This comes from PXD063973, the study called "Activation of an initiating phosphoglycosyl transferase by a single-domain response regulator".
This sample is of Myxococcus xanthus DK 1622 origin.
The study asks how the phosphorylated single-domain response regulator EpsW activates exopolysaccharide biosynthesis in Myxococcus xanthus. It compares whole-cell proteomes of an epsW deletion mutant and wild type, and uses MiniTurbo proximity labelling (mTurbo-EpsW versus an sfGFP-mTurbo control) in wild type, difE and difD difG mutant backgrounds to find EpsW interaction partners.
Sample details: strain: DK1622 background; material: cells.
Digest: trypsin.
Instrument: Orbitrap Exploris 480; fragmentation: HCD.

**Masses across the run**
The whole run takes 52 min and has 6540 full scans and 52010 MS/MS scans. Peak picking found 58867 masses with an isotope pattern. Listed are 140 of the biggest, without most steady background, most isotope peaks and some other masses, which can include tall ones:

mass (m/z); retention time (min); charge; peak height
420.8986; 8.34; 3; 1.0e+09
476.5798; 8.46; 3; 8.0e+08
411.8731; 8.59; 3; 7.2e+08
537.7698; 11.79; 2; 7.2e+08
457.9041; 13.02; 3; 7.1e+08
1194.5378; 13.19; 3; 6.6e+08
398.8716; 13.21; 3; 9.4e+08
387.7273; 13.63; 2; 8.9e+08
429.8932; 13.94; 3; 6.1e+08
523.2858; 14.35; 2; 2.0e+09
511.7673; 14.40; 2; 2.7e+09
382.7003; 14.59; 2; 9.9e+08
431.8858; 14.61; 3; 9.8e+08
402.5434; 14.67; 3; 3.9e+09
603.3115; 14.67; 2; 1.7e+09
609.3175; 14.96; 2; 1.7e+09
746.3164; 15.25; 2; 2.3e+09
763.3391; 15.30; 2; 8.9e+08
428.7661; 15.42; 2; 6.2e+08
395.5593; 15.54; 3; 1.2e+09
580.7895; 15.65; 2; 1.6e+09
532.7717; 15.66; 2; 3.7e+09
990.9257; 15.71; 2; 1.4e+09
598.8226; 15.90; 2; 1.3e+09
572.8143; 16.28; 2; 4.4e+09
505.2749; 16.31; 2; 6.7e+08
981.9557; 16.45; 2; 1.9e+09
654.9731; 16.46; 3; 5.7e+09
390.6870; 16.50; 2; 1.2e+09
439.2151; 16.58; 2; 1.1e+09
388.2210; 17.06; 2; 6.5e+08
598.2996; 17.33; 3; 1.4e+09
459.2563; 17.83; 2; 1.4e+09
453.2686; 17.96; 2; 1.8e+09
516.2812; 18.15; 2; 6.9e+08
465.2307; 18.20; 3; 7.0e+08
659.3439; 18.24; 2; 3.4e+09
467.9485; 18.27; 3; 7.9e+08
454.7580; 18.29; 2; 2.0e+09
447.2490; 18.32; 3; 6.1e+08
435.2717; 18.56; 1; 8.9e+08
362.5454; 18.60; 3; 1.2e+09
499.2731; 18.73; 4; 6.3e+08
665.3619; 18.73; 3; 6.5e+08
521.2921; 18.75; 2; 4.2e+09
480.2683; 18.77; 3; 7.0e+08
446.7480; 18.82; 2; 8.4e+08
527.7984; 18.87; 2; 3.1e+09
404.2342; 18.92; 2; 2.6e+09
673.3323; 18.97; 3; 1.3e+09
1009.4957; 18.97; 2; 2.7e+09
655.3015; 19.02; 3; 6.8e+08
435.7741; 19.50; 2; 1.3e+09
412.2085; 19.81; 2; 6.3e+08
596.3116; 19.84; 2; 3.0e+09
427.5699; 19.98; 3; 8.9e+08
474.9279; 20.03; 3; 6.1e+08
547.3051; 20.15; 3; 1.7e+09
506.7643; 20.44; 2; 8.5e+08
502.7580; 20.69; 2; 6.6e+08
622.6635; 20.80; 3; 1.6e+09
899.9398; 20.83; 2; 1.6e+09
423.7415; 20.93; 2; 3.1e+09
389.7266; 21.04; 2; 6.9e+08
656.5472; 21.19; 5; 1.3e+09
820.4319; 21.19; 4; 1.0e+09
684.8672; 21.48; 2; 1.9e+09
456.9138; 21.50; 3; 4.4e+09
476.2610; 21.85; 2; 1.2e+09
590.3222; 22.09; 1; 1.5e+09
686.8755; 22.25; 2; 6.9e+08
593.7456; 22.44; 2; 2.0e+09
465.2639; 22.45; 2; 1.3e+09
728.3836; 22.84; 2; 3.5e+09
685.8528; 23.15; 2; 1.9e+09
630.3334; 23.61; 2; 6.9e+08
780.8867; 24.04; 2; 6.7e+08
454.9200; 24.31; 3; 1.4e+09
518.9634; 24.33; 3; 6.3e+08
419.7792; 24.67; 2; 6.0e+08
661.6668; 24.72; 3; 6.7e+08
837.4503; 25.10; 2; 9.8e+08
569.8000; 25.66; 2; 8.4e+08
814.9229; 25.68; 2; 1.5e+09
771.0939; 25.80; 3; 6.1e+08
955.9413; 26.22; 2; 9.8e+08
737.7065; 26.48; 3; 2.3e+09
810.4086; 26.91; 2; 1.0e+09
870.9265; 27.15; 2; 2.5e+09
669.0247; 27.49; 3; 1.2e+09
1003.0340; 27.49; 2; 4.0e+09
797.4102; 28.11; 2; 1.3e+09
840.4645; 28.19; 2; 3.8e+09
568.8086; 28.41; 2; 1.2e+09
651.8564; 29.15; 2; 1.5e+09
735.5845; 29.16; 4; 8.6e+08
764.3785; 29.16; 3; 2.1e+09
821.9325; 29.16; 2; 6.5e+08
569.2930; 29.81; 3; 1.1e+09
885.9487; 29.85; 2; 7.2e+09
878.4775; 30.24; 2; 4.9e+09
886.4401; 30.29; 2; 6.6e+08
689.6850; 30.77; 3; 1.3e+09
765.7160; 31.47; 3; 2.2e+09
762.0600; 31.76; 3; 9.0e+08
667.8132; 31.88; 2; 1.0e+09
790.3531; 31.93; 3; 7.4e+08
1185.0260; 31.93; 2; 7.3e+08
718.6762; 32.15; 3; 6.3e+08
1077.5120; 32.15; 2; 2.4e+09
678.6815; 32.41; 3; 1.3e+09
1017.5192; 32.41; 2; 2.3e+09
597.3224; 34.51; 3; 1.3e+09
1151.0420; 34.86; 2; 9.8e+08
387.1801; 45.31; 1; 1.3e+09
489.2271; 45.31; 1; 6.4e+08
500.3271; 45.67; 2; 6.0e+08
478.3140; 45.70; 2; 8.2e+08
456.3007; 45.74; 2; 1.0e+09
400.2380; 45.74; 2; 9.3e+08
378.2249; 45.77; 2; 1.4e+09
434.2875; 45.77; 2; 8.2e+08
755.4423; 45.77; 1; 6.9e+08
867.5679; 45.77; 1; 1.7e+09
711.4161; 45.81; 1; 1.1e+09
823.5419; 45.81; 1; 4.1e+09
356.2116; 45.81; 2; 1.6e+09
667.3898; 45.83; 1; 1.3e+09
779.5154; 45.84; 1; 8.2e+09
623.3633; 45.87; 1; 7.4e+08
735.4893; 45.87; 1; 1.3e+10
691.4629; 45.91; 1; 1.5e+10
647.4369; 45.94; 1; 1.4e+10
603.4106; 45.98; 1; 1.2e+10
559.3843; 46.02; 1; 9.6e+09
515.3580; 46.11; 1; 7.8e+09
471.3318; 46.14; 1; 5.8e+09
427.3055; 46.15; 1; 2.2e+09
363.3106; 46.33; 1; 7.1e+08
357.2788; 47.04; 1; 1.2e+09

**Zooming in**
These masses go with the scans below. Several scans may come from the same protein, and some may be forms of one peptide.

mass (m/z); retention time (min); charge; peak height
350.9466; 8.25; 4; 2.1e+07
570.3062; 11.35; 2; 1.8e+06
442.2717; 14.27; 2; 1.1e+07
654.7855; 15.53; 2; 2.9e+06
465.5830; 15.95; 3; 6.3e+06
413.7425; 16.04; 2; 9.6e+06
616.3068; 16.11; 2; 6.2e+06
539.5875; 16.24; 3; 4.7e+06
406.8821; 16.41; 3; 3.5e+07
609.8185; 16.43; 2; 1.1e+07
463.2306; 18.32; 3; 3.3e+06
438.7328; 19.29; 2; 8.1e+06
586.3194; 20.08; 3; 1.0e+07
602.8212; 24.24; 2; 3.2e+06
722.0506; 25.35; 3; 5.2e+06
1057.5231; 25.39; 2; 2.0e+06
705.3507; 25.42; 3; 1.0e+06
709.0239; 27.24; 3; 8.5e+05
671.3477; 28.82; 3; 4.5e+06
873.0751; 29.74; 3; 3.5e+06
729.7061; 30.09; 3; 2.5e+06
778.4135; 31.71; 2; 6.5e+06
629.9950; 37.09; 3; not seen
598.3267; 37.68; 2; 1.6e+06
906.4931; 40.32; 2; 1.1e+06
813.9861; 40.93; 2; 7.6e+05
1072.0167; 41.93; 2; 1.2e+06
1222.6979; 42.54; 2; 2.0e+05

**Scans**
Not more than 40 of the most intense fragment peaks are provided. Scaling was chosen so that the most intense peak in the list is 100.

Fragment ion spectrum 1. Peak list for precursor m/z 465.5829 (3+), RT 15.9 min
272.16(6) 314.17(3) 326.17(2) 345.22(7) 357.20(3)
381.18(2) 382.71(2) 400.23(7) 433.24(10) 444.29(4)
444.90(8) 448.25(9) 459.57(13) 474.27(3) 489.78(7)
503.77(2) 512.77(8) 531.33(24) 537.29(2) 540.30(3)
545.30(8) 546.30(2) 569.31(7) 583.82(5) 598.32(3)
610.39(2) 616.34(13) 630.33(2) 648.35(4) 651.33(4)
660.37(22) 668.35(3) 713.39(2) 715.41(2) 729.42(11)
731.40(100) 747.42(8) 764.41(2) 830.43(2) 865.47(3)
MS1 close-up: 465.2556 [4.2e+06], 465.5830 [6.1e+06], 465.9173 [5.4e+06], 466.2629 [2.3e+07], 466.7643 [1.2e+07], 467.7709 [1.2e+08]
Assignments: y4 = 400.23, y5 +H = 537.29, y6 +N = 651.33, y6²⁺ = 326.17, y7 +L = 764.41, y7²⁺ = 382.71, y8 +T = 865.47, y8²⁺ = 433.24, y9²⁺ +L = 489.78, y10²⁺ +T = 540.30, y11²⁺ +S = 583.82, precursor-H2O³⁺ = 459.57
Possible identities:
* EVSTLTLNHPGAR | 99%
Another precursor seems to contribute: SIAESVVAR (2+), giving b3 = 272.16, y3 = 345.22, y4 = 444.29, y5 = 531.33, y6 = 660.37, y7 = 731.40

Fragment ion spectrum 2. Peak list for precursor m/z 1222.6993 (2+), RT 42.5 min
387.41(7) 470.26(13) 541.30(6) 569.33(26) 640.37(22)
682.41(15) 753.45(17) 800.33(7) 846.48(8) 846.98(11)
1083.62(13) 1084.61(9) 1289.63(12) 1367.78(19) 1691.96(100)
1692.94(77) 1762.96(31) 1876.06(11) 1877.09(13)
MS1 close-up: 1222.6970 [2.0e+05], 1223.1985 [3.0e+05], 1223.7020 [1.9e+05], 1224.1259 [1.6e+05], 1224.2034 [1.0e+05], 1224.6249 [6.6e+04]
Assignments: y11 = 1083.62, y14 +GLN = 1367.78, y18 = 1691.96, y18²⁺ = 846.48, y19 +A = 1762.96, y20 +I = 1876.06, b5 = 470.26, b6 +V = 569.33, b7 +I = 682.41, b8 +A = 753.45, y18²⁺+i = 846.98
Possible identities:
* GLDLAVIAPGAVGLNPSLAVLAEGAR | 60%

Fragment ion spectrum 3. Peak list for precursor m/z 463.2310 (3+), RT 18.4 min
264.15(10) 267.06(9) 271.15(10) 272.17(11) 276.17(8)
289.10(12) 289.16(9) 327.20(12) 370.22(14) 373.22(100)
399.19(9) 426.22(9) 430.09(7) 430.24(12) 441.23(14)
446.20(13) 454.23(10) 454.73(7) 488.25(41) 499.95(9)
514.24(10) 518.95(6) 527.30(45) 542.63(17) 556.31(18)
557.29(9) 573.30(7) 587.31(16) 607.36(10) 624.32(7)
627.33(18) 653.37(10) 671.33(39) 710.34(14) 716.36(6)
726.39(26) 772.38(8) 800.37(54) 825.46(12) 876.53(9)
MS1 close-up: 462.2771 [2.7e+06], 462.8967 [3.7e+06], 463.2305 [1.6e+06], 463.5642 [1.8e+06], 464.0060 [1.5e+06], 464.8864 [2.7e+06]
Assignments: none made
Possible identities: unidentified

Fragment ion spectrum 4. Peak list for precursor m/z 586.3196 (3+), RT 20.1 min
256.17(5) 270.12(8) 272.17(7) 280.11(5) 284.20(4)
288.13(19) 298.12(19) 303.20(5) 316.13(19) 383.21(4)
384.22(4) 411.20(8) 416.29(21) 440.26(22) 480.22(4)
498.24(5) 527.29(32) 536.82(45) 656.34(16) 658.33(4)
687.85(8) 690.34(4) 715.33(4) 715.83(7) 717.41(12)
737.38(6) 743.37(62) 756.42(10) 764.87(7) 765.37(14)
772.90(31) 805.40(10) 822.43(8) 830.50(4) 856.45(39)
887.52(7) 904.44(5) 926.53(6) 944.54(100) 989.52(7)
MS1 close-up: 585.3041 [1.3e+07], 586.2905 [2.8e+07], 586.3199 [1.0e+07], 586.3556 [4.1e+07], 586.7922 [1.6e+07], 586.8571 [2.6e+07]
Assignments: y6 = 690.34, y8 +DV = 904.44, y13²⁺ = 687.85, y14²⁺ +V = 737.38, y15²⁺ +A = 772.90, y16²⁺ +V = 822.43, b3 +IVA = 284.20
Possible identities:
* IVAVGEGVKDVTVGEER | 90%
Another precursor seems to contribute: VKGGLSVDIGVK (2+), giving y3 = 303.20, y4 = 416.29, y7 = 717.41, b8 = 756.42, y8 = 830.50, y9 = 887.52, b10 = 926.53, y10 = 944.54

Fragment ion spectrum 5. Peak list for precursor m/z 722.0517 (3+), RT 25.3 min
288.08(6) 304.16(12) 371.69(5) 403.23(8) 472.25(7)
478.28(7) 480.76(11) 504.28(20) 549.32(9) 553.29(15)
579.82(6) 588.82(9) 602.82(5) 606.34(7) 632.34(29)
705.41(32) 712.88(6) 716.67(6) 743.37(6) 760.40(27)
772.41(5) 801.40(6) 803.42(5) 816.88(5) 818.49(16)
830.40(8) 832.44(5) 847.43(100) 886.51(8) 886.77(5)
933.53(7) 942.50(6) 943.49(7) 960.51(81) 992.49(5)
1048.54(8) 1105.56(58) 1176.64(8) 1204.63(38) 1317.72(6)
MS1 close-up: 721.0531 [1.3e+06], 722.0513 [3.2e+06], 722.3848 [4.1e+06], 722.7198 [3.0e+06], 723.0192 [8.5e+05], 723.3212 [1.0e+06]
Assignments: y2 +ER = 304.16, y3 +V = 403.23, y4 +T = 504.28, y5 +Q = 632.34, y6 +Q = 760.40, y7 +S = 847.43, y8 +L = 960.51, y8²⁺ = 480.76, b5 = 478.28, b6 +A = 549.32, b8 +GV = 705.41, b9 +L = 818.49, b11 +DD = 1048.54, b12 +G = 1105.56, b12²⁺ = 553.29, b13 +V = 1204.63, b13²⁺ = 602.82, b14 +L = 1317.72, y6-NH3 = 743.37, y6-H2O²⁺ = 371.69, y7-NH3 = 830.40, y8-H2O = 942.50, y8-NH3 = 943.49, y8-NH3²⁺ = 472.25, a13 = 1176.64, int DDG = 288.08
Possible identities:
* GVIHAAGVLDDGVLSQQTVER | 99%

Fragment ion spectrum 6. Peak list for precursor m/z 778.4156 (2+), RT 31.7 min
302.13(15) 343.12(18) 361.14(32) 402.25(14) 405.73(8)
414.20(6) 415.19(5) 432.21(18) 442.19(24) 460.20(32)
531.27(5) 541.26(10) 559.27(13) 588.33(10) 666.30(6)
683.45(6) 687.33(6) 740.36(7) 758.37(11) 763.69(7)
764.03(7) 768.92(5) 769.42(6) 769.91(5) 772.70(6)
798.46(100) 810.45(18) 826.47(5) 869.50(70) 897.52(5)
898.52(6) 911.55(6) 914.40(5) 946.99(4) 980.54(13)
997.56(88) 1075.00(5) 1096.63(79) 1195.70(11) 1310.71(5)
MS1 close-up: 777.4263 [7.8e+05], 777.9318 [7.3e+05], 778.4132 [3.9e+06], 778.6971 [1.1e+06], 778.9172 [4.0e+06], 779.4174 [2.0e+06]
Assignments: y4 = 402.25, y5 +W = 588.33, y7 +PL = 798.46, y8 +A = 869.50, y9 +Q = 997.56, y10 +V = 1096.63, y11 +V = 1195.70, y12 +D = 1310.71, b4 = 361.14, b5 +V = 460.20, b6 +V = 559.27, b7 +Q = 687.33, b8 +A = 758.37, y9-NH3 = 980.54, b4-H2O = 343.12, b5-H2O = 442.19, b6-H2O = 541.26, b8-H2O = 740.36, a5 = 432.21, a6 = 531.27, int SDV = 302.13
Possible identities:
* SASDVVQAPLWGLGR | 99%

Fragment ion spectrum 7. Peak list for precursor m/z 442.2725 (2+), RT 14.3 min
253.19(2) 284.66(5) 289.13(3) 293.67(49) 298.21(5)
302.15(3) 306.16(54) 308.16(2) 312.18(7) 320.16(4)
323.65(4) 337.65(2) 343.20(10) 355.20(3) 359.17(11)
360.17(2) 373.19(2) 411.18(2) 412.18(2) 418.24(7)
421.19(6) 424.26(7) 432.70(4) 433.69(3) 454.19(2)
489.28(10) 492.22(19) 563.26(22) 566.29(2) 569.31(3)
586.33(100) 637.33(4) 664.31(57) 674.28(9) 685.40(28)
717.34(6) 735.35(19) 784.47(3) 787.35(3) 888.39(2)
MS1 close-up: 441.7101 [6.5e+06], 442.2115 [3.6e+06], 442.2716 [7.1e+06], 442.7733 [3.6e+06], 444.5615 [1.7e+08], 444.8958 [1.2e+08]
Assignments: y4 = 418.24, y5 +A = 489.28, y6 +P = 586.33, y6²⁺ = 293.67, y7 +V = 685.40, y7²⁺ = 343.20, y8 +V = 784.47, b3 +VVV = 298.21, y6-NH3 = 569.31, y6-H2O²⁺ = 284.66
Possible identities:
* VVVPATAAR | 99%

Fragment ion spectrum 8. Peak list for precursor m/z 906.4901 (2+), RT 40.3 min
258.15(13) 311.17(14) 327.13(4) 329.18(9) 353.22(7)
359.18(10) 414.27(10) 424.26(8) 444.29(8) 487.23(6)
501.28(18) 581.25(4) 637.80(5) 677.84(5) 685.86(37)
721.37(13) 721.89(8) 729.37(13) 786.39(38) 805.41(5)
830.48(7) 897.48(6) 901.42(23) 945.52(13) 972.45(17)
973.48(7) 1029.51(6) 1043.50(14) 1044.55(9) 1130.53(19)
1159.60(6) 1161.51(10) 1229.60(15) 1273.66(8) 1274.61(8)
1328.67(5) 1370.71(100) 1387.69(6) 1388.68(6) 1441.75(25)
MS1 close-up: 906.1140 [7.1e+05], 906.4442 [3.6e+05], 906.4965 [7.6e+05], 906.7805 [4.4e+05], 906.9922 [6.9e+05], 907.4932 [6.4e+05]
Assignments: y4 = 444.29, y7 +C[+57.0215]LL = 830.48, y8 +D = 945.52, y10 +DV = 1159.60, y11 +N = 1273.66, y12 +P = 1370.71, y12²⁺ = 685.86, y13 +A = 1441.75, y13²⁺ = 721.37, b3 +GLS = 258.15, b4-H2O = 353.22, b5-H2O = 424.26, precursor-H2O²⁺ = 897.48, int PND = 327.13
Possible identities:
* GLSIAPNDVDC[+57.0215]LLGLVR | 99%

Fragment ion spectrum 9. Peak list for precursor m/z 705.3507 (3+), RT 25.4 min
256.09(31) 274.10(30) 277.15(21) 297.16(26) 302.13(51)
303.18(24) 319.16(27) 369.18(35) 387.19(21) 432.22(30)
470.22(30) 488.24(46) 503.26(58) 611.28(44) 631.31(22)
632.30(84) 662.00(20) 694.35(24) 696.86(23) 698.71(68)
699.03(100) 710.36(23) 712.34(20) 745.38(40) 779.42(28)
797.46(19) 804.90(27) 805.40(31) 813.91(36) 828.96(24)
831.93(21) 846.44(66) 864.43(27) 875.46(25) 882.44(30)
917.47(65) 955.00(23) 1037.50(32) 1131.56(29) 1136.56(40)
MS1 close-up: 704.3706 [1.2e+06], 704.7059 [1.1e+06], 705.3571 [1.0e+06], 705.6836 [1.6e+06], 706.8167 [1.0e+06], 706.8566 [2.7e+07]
Assignments: y3 +GAR = 303.18, y4 +E = 432.22, y5 +A = 503.26, y6 +E = 632.30, y7 +L = 745.38, y8 +T = 846.44, y9 +A = 917.47, y11 +DV = 1131.56, y16²⁺ = 813.91, y17²⁺ +T = 864.43, b3 +DAS = 274.10, b4 +L = 387.19, b5 +T = 488.24, y16-H2O²⁺ = 804.90, y16-NH3²⁺ = 805.40, b3-H2O = 256.09, b4-H2O = 369.18, b5-H2O = 470.22, int PAQ = 297.16, int PAQQAD = 611.28
Possible identities:
* DASLTPAQQADVATLEAEGAR | 99%

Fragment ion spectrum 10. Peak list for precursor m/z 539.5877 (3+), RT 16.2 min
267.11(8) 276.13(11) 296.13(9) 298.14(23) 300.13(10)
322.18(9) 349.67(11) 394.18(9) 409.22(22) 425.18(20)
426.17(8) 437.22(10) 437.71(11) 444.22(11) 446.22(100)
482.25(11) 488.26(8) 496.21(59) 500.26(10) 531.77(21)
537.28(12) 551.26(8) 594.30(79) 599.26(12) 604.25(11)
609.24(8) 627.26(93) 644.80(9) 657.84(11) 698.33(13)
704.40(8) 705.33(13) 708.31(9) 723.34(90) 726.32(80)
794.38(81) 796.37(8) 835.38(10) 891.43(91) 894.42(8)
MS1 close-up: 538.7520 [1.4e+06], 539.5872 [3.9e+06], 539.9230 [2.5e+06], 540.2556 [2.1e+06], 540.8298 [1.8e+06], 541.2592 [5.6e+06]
Assignments: y2 +FR = 322.18, y3 +S = 409.22, y4 +Q = 537.28, y5 +G = 594.30, y6 +E = 723.34, y7 +A = 794.38, y8 +P = 891.43, y8²⁺ = 446.22, b3 +ASH = 296.13, b4 +E = 425.18, b5 +A = 496.21, b6 +M = 627.26, b7 +V = 726.32, b9 +PA = 894.42, y6-H2O = 705.33, y8-H2O²⁺ = 437.22, y8-NH3²⁺ = 437.71, b6-H2O = 609.24, b7-H2O = 708.31, a6 = 599.26, a7 = 698.33, int HE = 267.11, int PAE = 298.14
Possible identities:
* ASHEAMVPAEGQSFR | 99%

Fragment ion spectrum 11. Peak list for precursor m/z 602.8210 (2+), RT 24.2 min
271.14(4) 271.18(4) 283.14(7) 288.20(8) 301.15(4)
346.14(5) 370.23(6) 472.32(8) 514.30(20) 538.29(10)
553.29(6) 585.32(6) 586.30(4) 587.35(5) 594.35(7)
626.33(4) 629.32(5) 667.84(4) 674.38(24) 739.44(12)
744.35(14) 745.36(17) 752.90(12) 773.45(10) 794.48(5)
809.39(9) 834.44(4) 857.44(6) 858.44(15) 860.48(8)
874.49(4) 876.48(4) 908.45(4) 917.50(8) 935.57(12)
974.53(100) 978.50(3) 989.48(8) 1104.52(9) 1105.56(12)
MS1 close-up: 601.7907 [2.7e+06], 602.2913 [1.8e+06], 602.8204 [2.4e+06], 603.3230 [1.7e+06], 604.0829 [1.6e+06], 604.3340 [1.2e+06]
Assignments: y2 +LR = 288.20, y4 +AL = 472.32, y5 +D = 587.35, y6 +S = 674.38, y7 +V = 773.45, y8 +S = 860.48, y9 +G = 917.50, y10 +G = 974.53, y11 +M = 1105.56, y11²⁺ = 553.29, y2-NH3 = 271.18, int GGSV = 301.15
Possible identities:
* VMGGSVSDALLR | 99%
Another precursor seems to contribute: VDMLDDPELR (2+), giving b3 = 346.14, y4 = 514.30, y5 = 629.32, y6 = 744.35, y7 = 857.44

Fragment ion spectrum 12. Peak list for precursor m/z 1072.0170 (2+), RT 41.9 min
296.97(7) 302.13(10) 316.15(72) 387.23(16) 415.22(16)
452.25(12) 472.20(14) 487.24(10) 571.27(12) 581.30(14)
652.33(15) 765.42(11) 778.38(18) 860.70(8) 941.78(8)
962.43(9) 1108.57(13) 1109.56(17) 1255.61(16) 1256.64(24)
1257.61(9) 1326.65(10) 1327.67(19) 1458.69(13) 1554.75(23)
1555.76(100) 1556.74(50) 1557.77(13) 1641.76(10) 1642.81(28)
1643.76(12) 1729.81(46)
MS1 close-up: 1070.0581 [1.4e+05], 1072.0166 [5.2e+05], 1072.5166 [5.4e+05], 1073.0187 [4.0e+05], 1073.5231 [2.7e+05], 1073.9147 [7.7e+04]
Assignments: y4 = 452.25, y5 +E = 581.30, y6 +A = 652.33, y7 +L = 765.42, y10 +DEV = 1108.57, y11 +F = 1255.61, y12 +A = 1326.65, y14 +PM = 1554.75, y15 +S = 1641.76, b3 +TVD = 316.15, b4 +V = 415.22, b6-H2O = 571.27, int DVS = 302.13
Possible identities:
* TVDVSSPMAFDEVLAETFGK | 99%

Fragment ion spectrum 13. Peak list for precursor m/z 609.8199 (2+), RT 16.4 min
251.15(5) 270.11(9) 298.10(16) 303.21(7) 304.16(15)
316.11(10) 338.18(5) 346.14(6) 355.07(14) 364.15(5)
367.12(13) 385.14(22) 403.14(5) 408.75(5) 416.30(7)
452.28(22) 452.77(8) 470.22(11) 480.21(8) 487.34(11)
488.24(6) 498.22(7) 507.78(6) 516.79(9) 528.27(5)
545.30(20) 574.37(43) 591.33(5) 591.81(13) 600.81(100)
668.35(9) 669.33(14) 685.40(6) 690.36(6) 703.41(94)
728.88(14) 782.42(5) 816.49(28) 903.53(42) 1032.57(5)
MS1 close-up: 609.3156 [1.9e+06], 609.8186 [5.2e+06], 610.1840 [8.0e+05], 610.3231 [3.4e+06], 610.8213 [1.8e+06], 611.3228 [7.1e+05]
Assignments: y2 +KR = 303.21, y3 +L = 416.30, y4 +A = 487.34, y5 +S = 574.37, y6 +E = 703.41, y7 +I = 816.49, y7²⁺ = 408.75, y8 +S = 903.53, y9 +E = 1032.57, y9²⁺ = 516.79, y10²⁺ +G = 545.30, b3 +EGE = 316.11, b4 +S = 403.14, y6-H2O = 685.40, y9-H2O²⁺ = 507.78, b3-H2O = 298.10, b4-H2O = 385.14, b5-H2O = 498.22, precursor-H2O²⁺ = 600.81
Possible identities:
* EGESIESALKR | 99%

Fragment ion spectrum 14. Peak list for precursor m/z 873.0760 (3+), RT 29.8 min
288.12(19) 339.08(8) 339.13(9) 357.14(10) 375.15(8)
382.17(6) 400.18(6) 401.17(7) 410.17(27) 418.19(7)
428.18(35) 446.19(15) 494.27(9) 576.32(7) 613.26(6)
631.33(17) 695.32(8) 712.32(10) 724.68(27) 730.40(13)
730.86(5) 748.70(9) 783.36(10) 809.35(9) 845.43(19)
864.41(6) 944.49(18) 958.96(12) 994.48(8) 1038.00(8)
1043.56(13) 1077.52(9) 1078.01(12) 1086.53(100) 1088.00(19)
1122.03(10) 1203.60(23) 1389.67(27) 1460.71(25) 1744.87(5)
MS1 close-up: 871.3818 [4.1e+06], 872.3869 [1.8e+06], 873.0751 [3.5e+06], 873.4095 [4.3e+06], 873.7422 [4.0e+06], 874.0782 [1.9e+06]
Assignments: y4 = 494.27, y5 +H = 631.33, y6 +V = 730.40, y7 +D = 845.43, y8 +V = 944.49, y9 +V = 1043.56, y10 +C[+57.0215] = 1203.60, y11 +W = 1389.67, y12 +A = 1460.71, y12²⁺ = 730.86, y15 +ANV = 1744.87, y17²⁺ +GD = 958.96, y18²⁺ +A = 994.48, y19²⁺ +S = 1038.00, y20²⁺ +P = 1086.53, y21²⁺ +A = 1122.03, b4 = 375.15, b5 +A = 446.19, y15-NH3²⁺ = 864.41, y20-H2O²⁺ = 1077.52, y20-NH3²⁺ = 1078.01, b4-H2O = 357.14, b5-H2O = 428.18, a5 = 418.19, int SEA = 288.12, int DANV = 400.18
Possible identities:
* GTSEAPSAGDANVAWC[+57.0215]VVDVHTFAR | 99%

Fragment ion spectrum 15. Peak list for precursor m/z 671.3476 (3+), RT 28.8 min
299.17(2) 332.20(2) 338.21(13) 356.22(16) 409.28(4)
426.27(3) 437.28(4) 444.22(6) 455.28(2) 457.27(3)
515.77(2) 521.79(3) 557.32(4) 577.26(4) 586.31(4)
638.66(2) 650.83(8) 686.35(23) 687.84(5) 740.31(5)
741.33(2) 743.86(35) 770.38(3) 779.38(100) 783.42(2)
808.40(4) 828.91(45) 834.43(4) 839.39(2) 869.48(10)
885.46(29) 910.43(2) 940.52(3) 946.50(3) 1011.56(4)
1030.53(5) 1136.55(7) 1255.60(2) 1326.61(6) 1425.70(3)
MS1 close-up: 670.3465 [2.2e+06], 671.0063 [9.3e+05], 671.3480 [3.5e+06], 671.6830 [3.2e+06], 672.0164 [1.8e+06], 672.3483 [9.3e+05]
Assignments: y4 = 444.22, y8²⁺ = 457.27, y9²⁺ +E = 521.79, y10²⁺ +E = 586.31, y11²⁺ +E = 650.83, y12²⁺ +A = 686.35, y13²⁺ +D = 743.86, y14²⁺ +A = 779.38, y15²⁺ +V = 828.91, y16²⁺ +L = 885.46, b3 +ELL = 356.22, b4 +V = 455.28, y7-NH3 = 783.42, b3-H2O = 338.21, b4-H2O = 437.28
Possible identities:
* ELLVADAEEEISLRPDGR | 99%

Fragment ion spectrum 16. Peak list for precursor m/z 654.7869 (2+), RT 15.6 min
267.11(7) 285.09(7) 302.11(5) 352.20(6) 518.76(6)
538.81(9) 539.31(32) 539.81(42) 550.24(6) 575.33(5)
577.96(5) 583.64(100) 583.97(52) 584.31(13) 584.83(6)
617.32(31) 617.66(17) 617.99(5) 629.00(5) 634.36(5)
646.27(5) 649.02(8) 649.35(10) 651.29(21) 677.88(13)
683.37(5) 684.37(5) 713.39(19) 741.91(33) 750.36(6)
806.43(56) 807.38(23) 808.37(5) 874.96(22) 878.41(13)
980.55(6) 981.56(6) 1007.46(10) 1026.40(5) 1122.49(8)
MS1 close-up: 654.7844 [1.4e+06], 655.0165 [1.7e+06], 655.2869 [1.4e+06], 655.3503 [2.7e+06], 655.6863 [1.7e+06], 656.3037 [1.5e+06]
Assignments: y5 = 550.24, y6 +T = 651.29, y7 +V = 750.36, y8 +G = 807.38, y9 +A = 878.41, y10 +E = 1007.46, y11 +D = 1122.49, b2 +WD = 302.11, precursor-NH3²⁺ = 646.27
Possible identities:
* WDEAGVTAC[+57.0215]SGR | 99%

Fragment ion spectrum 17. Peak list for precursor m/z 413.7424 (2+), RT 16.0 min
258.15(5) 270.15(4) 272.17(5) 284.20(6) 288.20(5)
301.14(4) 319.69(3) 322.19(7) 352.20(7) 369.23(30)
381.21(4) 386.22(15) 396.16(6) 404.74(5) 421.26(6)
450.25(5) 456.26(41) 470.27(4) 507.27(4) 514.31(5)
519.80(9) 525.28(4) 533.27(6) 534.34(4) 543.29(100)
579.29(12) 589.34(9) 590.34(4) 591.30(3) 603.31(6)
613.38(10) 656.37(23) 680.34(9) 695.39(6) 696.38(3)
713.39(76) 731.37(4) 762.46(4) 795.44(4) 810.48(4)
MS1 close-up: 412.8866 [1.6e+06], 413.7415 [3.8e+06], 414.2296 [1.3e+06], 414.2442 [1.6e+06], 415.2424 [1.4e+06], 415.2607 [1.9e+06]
Assignments: y2 +PR = 272.17, y3 +P = 369.23, y4 +S = 456.26, y5 +S = 543.29, y6 +L = 656.37, y7 +G = 713.39, b3 +LGL = 284.20, y3-NH3 = 352.20, y5-H2O = 525.28, y6-H2O²⁺ = 319.69, y7-H2O = 695.39, precursor-H2O²⁺ = 404.74, int GLS = 258.15
Possible identities:
* LGLSSPPR | 99%

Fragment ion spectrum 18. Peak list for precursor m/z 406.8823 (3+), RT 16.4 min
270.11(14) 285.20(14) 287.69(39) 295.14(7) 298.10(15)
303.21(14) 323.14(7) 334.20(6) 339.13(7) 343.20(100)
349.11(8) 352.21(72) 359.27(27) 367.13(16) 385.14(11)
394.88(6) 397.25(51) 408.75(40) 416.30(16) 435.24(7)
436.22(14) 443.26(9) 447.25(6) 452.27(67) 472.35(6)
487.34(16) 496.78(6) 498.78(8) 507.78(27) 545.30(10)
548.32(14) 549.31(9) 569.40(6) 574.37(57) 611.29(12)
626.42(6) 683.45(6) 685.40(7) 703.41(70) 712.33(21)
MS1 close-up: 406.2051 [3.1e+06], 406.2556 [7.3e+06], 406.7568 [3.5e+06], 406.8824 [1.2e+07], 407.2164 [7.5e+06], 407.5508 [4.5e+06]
Same neutral mass as scan 13, in a different charge state and at about the same time. Shared peaks include scan 13's y2, y3, y4, y5, y6, y7²⁺ and y10²⁺.
Assignments: y2 +KR = 303.21, y3 +L = 416.30, y4 +A = 487.34, y5 +S = 574.37, y5²⁺ = 287.69, y6 +E = 703.41, y6²⁺ = 352.21, y7²⁺ +I = 408.75, y8²⁺ +S = 452.27, y10²⁺ +GE = 545.30, y2-H2O = 285.20, y6-H2O = 685.40, y6-H2O²⁺ = 343.20, y8-H2O²⁺ = 443.26, y9-H2O²⁺ = 507.78, b3-H2O = 298.10, b4-H2O = 385.14
Possible identities:
* EGESIESALKR | 99%
Another precursor seems to contribute: QGGPILVK (2+), giving y3 = 359.27, y4 = 472.35, y5 = 569.40, y6 = 626.42, y7 = 683.45

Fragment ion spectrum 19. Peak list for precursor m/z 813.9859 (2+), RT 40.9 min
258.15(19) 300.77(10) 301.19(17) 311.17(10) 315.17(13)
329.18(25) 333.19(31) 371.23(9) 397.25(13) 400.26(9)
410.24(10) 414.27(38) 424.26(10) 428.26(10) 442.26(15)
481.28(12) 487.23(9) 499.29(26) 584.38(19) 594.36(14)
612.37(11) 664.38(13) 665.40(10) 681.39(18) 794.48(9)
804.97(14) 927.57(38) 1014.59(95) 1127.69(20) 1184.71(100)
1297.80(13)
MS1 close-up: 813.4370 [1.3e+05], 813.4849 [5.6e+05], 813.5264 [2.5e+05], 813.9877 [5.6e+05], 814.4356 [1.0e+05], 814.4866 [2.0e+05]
Assignments: y2 +WK = 333.19, y8 = 927.57, y9 +S = 1014.59, y10 +L = 1127.69, y11 +G = 1184.71, y12 +L = 1297.80, b4 = 329.18, b5 +L = 442.26, b6 +G = 499.29, b7 +L = 612.37, b4-H2O = 311.17, b5-H2O = 424.26, b6-H2O = 481.28, b7-H2O = 594.36, b8-H2O = 681.39, b9-H2O = 794.48, a4 = 301.19, a5 = 414.27, a7 = 584.38, precursor-NH3²⁺ = 804.97, int SGL = 258.15, int SGLG = 315.17, int LGLS = 371.23
Possible identities:
* LASGLGLSLPASLIWK selected as M+1 | 90%

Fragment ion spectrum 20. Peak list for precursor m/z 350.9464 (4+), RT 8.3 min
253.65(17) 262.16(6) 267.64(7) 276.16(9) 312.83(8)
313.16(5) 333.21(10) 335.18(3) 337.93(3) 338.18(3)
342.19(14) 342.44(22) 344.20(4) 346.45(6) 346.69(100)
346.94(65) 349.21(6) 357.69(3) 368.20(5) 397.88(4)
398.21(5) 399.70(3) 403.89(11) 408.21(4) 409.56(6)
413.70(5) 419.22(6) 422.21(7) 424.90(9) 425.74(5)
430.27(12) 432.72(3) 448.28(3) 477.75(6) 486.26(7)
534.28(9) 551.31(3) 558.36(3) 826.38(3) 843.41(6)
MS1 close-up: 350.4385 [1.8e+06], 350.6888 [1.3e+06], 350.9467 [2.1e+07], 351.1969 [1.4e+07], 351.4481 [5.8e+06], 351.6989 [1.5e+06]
Assignments: y3 +SVK = 333.21, y4 +P = 430.27, y5 +K = 558.36, y7²⁺ +YE = 425.74, y10³⁺ +REH = 424.90, b4 = 551.31, b4²⁺ = 276.16, b5²⁺ +Y = 357.69, b6 +E = 843.41, b6²⁺ = 422.21, b7²⁺ +K = 486.26, b4-NH3 = 534.28, b4-NH3²⁺ = 267.64, b6-NH3 = 826.38, b6-NH3²⁺ = 413.70, b7-NH3²⁺ = 477.75, precursor-H2O⁴⁺ = 346.45, precursor-NH3⁴⁺ = 346.69, precursor-NH3⁴⁺+i = 346.94
Possible identities:
* KREHYEKPSVK | 99%

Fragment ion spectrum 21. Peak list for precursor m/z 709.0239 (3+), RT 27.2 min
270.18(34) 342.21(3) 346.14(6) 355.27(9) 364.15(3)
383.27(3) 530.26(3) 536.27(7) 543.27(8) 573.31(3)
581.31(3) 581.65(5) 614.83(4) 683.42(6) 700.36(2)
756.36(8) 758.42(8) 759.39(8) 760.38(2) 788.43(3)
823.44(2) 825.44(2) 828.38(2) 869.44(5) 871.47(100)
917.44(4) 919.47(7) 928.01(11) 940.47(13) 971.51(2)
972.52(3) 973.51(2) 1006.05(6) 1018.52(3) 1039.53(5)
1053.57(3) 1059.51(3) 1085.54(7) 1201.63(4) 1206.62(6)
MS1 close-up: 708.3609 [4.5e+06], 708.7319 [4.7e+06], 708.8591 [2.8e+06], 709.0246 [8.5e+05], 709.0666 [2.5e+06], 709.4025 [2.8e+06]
Assignments: y6 = 573.31, y10 = 917.44, y12 +PA = 1085.54, y12²⁺ = 543.27, b8 = 940.47, b9 +V = 1039.53
Possible identities:
* SSHWLSELVPASAGEGAQAAR selected as M+1 | 55%

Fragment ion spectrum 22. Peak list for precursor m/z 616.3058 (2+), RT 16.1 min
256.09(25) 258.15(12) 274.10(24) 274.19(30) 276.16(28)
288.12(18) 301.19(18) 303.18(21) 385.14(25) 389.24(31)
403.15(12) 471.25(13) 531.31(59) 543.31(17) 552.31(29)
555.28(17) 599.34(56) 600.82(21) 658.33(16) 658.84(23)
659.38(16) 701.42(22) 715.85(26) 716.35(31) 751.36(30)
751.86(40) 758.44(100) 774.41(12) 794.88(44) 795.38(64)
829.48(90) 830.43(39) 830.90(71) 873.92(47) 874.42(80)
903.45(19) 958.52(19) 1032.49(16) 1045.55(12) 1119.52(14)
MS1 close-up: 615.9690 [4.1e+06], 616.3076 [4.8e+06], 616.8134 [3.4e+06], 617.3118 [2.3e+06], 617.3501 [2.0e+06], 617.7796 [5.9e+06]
Assignments: y5 = 531.31, y7 +GL = 701.42, y8 +G = 758.44, y9 +A = 829.48, y10 +E = 958.52, y11 +S = 1045.55, b3 +DAS = 274.10, b4 +E = 403.15, y10-NH3²⁺ = 471.25, b3-H2O = 256.09, b4-H2O = 385.14, int ASE = 288.12
Possible identities:
* DASEAGGLPSTVK | 90%

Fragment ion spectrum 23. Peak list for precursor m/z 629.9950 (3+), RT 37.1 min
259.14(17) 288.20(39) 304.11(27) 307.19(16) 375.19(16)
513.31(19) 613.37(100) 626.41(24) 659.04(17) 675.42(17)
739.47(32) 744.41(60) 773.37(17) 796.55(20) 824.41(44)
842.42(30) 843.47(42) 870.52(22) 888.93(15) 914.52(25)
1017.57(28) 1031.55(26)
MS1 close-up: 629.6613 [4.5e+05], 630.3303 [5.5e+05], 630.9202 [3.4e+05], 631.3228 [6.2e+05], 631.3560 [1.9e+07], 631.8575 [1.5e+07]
Assignments: y2 +LR = 288.20, y5 +PLD = 613.37, y5²⁺ = 307.19, y6 +M = 744.41, y7 +V = 843.47, y8 +A = 914.52, b8 = 842.42, b8-H2O = 824.41
Possible identities:
* LLDGDVTQMAVMPLDLR selected as M+1 | 90%

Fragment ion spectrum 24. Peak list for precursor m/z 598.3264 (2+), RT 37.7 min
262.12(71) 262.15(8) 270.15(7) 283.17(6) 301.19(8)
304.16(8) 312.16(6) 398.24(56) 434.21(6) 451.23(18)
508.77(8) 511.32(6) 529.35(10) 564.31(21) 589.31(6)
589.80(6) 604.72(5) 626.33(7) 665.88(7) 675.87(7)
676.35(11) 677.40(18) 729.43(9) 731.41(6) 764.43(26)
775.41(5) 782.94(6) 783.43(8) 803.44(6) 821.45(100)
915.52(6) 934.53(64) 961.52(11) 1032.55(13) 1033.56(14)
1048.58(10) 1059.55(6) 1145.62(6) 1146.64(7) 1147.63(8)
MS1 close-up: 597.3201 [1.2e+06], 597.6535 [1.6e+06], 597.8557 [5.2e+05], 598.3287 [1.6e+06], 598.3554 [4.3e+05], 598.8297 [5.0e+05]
Assignments: y2 +ER = 304.16, y3 +F = 451.23, y4 +L = 564.31, y5 +L = 677.40, y6 +S = 764.43, y7 +G = 821.45, y8 +L = 934.53, y9 +N = 1048.58, b2 +FN = 262.12, y3-NH3 = 434.21, y7-H2O = 803.44
Possible identities:
* FNLGSLLFER | 99%

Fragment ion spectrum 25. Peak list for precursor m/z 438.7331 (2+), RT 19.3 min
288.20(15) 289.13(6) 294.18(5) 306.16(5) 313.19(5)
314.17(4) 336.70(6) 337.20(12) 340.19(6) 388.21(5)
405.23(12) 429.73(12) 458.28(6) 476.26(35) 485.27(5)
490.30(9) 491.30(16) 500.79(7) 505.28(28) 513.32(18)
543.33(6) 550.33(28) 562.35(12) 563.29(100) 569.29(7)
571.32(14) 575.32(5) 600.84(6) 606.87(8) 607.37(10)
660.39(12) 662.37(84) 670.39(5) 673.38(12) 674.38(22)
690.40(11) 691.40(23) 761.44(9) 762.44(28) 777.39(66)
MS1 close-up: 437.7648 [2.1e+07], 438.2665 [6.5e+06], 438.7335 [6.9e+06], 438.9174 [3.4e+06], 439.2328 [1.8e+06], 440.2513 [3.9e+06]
Assignments: y2 +MR = 306.16, y3 +V = 405.23, y4 +A = 476.26, y5 +S = 563.29, y6 +V = 662.37, y7 +D = 777.39, b3 +VDV = 314.17, y2-NH3 = 289.13, precursor-H2O²⁺ = 429.73
Possible identities:
* VDVSAVMR | 99%

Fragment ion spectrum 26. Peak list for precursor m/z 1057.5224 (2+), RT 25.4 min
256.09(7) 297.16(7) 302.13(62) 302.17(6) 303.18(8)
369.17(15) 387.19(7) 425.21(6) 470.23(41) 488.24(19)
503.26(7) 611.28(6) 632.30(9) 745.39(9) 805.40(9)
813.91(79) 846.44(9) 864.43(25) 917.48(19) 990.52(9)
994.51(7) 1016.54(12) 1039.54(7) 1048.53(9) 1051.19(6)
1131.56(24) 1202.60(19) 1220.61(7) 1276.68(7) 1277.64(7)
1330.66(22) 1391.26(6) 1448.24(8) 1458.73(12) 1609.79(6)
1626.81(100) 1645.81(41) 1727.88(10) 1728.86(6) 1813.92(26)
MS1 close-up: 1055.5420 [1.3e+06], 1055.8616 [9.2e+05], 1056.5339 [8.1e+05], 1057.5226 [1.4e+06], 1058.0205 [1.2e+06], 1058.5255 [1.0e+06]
Same neutral mass as scan 9, in a different charge state and at about the same time. Recurring here: that scan's y5, y6, y7, y8, y9, y11, y16²⁺ and y17²⁺.
Assignments: y3 +GAR = 303.18, y5 +AE = 503.26, y6 +E = 632.30, y7 +L = 745.39, y8 +T = 846.44, y9 +A = 917.48, y10 +V = 1016.54, y11 +D = 1131.56, y12 +A = 1202.60, y13 +Q = 1330.66, y14 +Q = 1458.73, y16 +PA = 1626.81, y16²⁺ = 813.91, y17 +T = 1727.88, y17²⁺ = 864.43, b4 = 387.19, b5 +T = 488.24, y16-NH3 = 1609.79, y16-NH3²⁺ = 805.40, b3-H2O = 256.09, b4-H2O = 369.17, b5-H2O = 470.23, precursor-H2O²⁺ = 1048.53, int PAQ = 297.16, int PAQQAD = 611.28
Possible identities:
* DASLTPAQQADVATLEAEGAR | 99%

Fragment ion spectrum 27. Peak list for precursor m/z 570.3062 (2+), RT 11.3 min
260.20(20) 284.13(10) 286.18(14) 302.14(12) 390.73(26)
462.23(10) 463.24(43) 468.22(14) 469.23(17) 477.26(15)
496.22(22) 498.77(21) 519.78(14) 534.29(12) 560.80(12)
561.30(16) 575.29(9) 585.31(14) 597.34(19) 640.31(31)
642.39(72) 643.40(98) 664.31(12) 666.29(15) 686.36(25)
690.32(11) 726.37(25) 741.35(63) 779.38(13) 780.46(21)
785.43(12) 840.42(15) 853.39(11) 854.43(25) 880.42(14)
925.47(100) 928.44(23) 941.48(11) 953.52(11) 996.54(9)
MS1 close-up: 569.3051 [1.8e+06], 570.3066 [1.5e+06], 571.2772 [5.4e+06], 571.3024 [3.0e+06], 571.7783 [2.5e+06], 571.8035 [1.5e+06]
Assignments: y2 +LK = 260.20, y5 +HAE = 597.34, y6 +E = 726.37, y7 +Q = 854.43, y8 +A = 925.47, y8²⁺ = 463.24, y9²⁺ +L = 519.78, b3 +TLA = 286.18, b8 = 880.42, precursor-H2O²⁺ = 561.30
Possible identities:
* TLAQEHAELK | 99%
Another precursor seems to contribute: AETVTGASYSR (2+), giving b3 = 302.14, y6 = 640.31, y7 = 741.35, y8 = 840.42

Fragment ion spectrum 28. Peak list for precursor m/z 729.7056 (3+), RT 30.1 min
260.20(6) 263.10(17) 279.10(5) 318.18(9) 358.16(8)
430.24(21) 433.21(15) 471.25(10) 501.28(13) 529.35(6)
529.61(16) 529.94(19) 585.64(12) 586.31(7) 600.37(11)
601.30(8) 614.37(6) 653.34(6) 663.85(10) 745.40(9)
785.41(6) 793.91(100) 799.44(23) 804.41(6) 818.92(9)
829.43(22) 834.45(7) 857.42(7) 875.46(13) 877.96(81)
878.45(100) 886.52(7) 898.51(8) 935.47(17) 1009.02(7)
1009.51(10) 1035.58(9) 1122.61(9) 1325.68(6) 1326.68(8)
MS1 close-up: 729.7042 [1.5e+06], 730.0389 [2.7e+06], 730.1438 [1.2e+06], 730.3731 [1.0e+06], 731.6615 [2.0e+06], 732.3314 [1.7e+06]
Assignments: y4 = 430.24, y5 +A = 501.28, y8 +AQV = 799.44, y9 +V = 898.51, y10 +H = 1035.58, y11 +S = 1122.61, y13 +GF = 1326.68, y13²⁺ = 663.85, y15²⁺ +PY = 793.91, y16²⁺ +A = 829.43, y17²⁺ +P = 877.96, y18²⁺ +D = 935.47, y19²⁺ +F = 1009.02, b3 +GLF = 318.18, b4 +D = 433.21, b6 +PA = 601.30, y15-NH3²⁺ = 785.41, int FD = 263.10, y17²⁺+i = 878.45
Possible identities:
* GLFDPAPYGFSHVAQVAPGTR | 99%

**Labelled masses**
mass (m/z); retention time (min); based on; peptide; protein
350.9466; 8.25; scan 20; KREHYEKPSVK; rpsU
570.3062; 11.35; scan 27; TLAQEHAELK; Polyketide synthase type I (Q1D3S9)
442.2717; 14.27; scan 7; VVVPATAAR; Polyketide synthase type I (Q1D3S9)
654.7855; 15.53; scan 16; WDEAGVTAC[+57.0215]SGR; Polyketide synthase type I (Q1D3S9)
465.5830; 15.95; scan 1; EVSTLTLNHPGAR; Polyketide synthase type I (Q1D3S9)
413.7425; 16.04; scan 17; LGLSSPPR; Polyketide synthase type I (Q1D3S9)
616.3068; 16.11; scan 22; DASEAGGLPSTVK; Polyketide synthase type I (Q1D3S9)
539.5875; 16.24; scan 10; ASHEAMVPAEGQSFR; Polyketide synthase type I (Q1D3S9)
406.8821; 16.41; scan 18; EGESIESALKR; rpsU
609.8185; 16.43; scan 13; EGESIESALKR; rpsU
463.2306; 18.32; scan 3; not assigned; -
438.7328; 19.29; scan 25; VDVSAVMR; Polyketide synthase type I (Q1D3S9)
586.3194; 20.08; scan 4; IVAVGEGVKDVTVGEER; Polyketide synthase type I (Q1D3S9)
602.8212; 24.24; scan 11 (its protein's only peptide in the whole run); VMGGSVSDALLR; Transcription factor zinc-finger domain-containing protein (Q1D734) (rests on one peptide)
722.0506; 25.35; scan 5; GVIHAAGVLDDGVLSQQTVER; Polyketide synthase type I (Q1D3S9)
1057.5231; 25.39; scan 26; DASLTPAQQADVATLEAEGAR; Polyketide synthase type I (Q1D3S9)
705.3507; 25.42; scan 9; DASLTPAQQADVATLEAEGAR; Polyketide synthase type I (Q1D3S9)
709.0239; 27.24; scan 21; SSHWLSELVPASAGEGAQAAR selected as M+1 (uncertain); Polyketide synthase type I (Q1D3S9), if the peptide is right
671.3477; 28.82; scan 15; ELLVADAEEEISLRPDGR; Polyketide synthase type I (Q1D3S9)
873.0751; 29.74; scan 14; GTSEAPSAGDANVAWC[+57.0215]VVDVHTFAR; Polyketide synthase type I (Q1D3S9)
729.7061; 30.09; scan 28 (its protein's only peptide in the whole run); GLFDPAPYGFSHVAQVAPGTR; Endoribonuclease L-PSP family protein (Q1DBM9) (rests on one peptide)
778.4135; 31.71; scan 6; SASDVVQAPLWGLGR; Polyketide synthase type I (Q1D3S9)
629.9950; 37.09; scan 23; LLDGDVTQMAVMPLDLR selected as M+1; Polyketide synthase type I (Q1D3S9)
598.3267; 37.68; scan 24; FNLGSLLFER; Tetratricopeptide repeat protein (Q1CXK9)
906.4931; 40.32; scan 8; GLSIAPNDVDC[+57.0215]LLGLVR; Tetratricopeptide repeat protein (Q1CXK9)
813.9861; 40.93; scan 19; LASGLGLSLPASLIWK selected as M+1; Polyketide synthase type I (Q1D3S9)
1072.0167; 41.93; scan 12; TVDVSSPMAFDEVLAETFGK; Polyketide synthase type I (Q1D3S9)
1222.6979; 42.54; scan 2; GLDLAVIAPGAVGLNPSLAVLAEGAR (uncertain); Polyketide synthase type I (Q1D3S9), if the peptide is right

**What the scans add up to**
- Scans 1, 4, 5, 6, 7, 9, 10, 12, 14, 15, 16, 17, 19, 22, 23, 25, 26 and 27: 17 peptides of Polyketide synthase type I (MXAN_4526, Q1D3S9). These scans cover residues 1294-1313, 1350-1357, 1373-1397, 1401-1408, 1419-1436, 1449-1463, 1508-1536, 1689-1713, 1728-1762, 1801-1821, 1851-1871, 1981-1997 and 2090-2105 of its 2146 residues. Scans 2 and 21 may belong here too.
- Scans 8 and 24: 2 peptides of Tetratricopeptide repeat protein (MXAN_6747, Q1CXK9). These scans cover residues 28-44 and 107-116 of its 389 residues.
- Scans 13, 18 and 20: 2 peptides of Small ribosomal subunit protein bS21 (rpsU, Q1D1W9). These scans cover residues 8-18 and 34-44 of its 64 residues.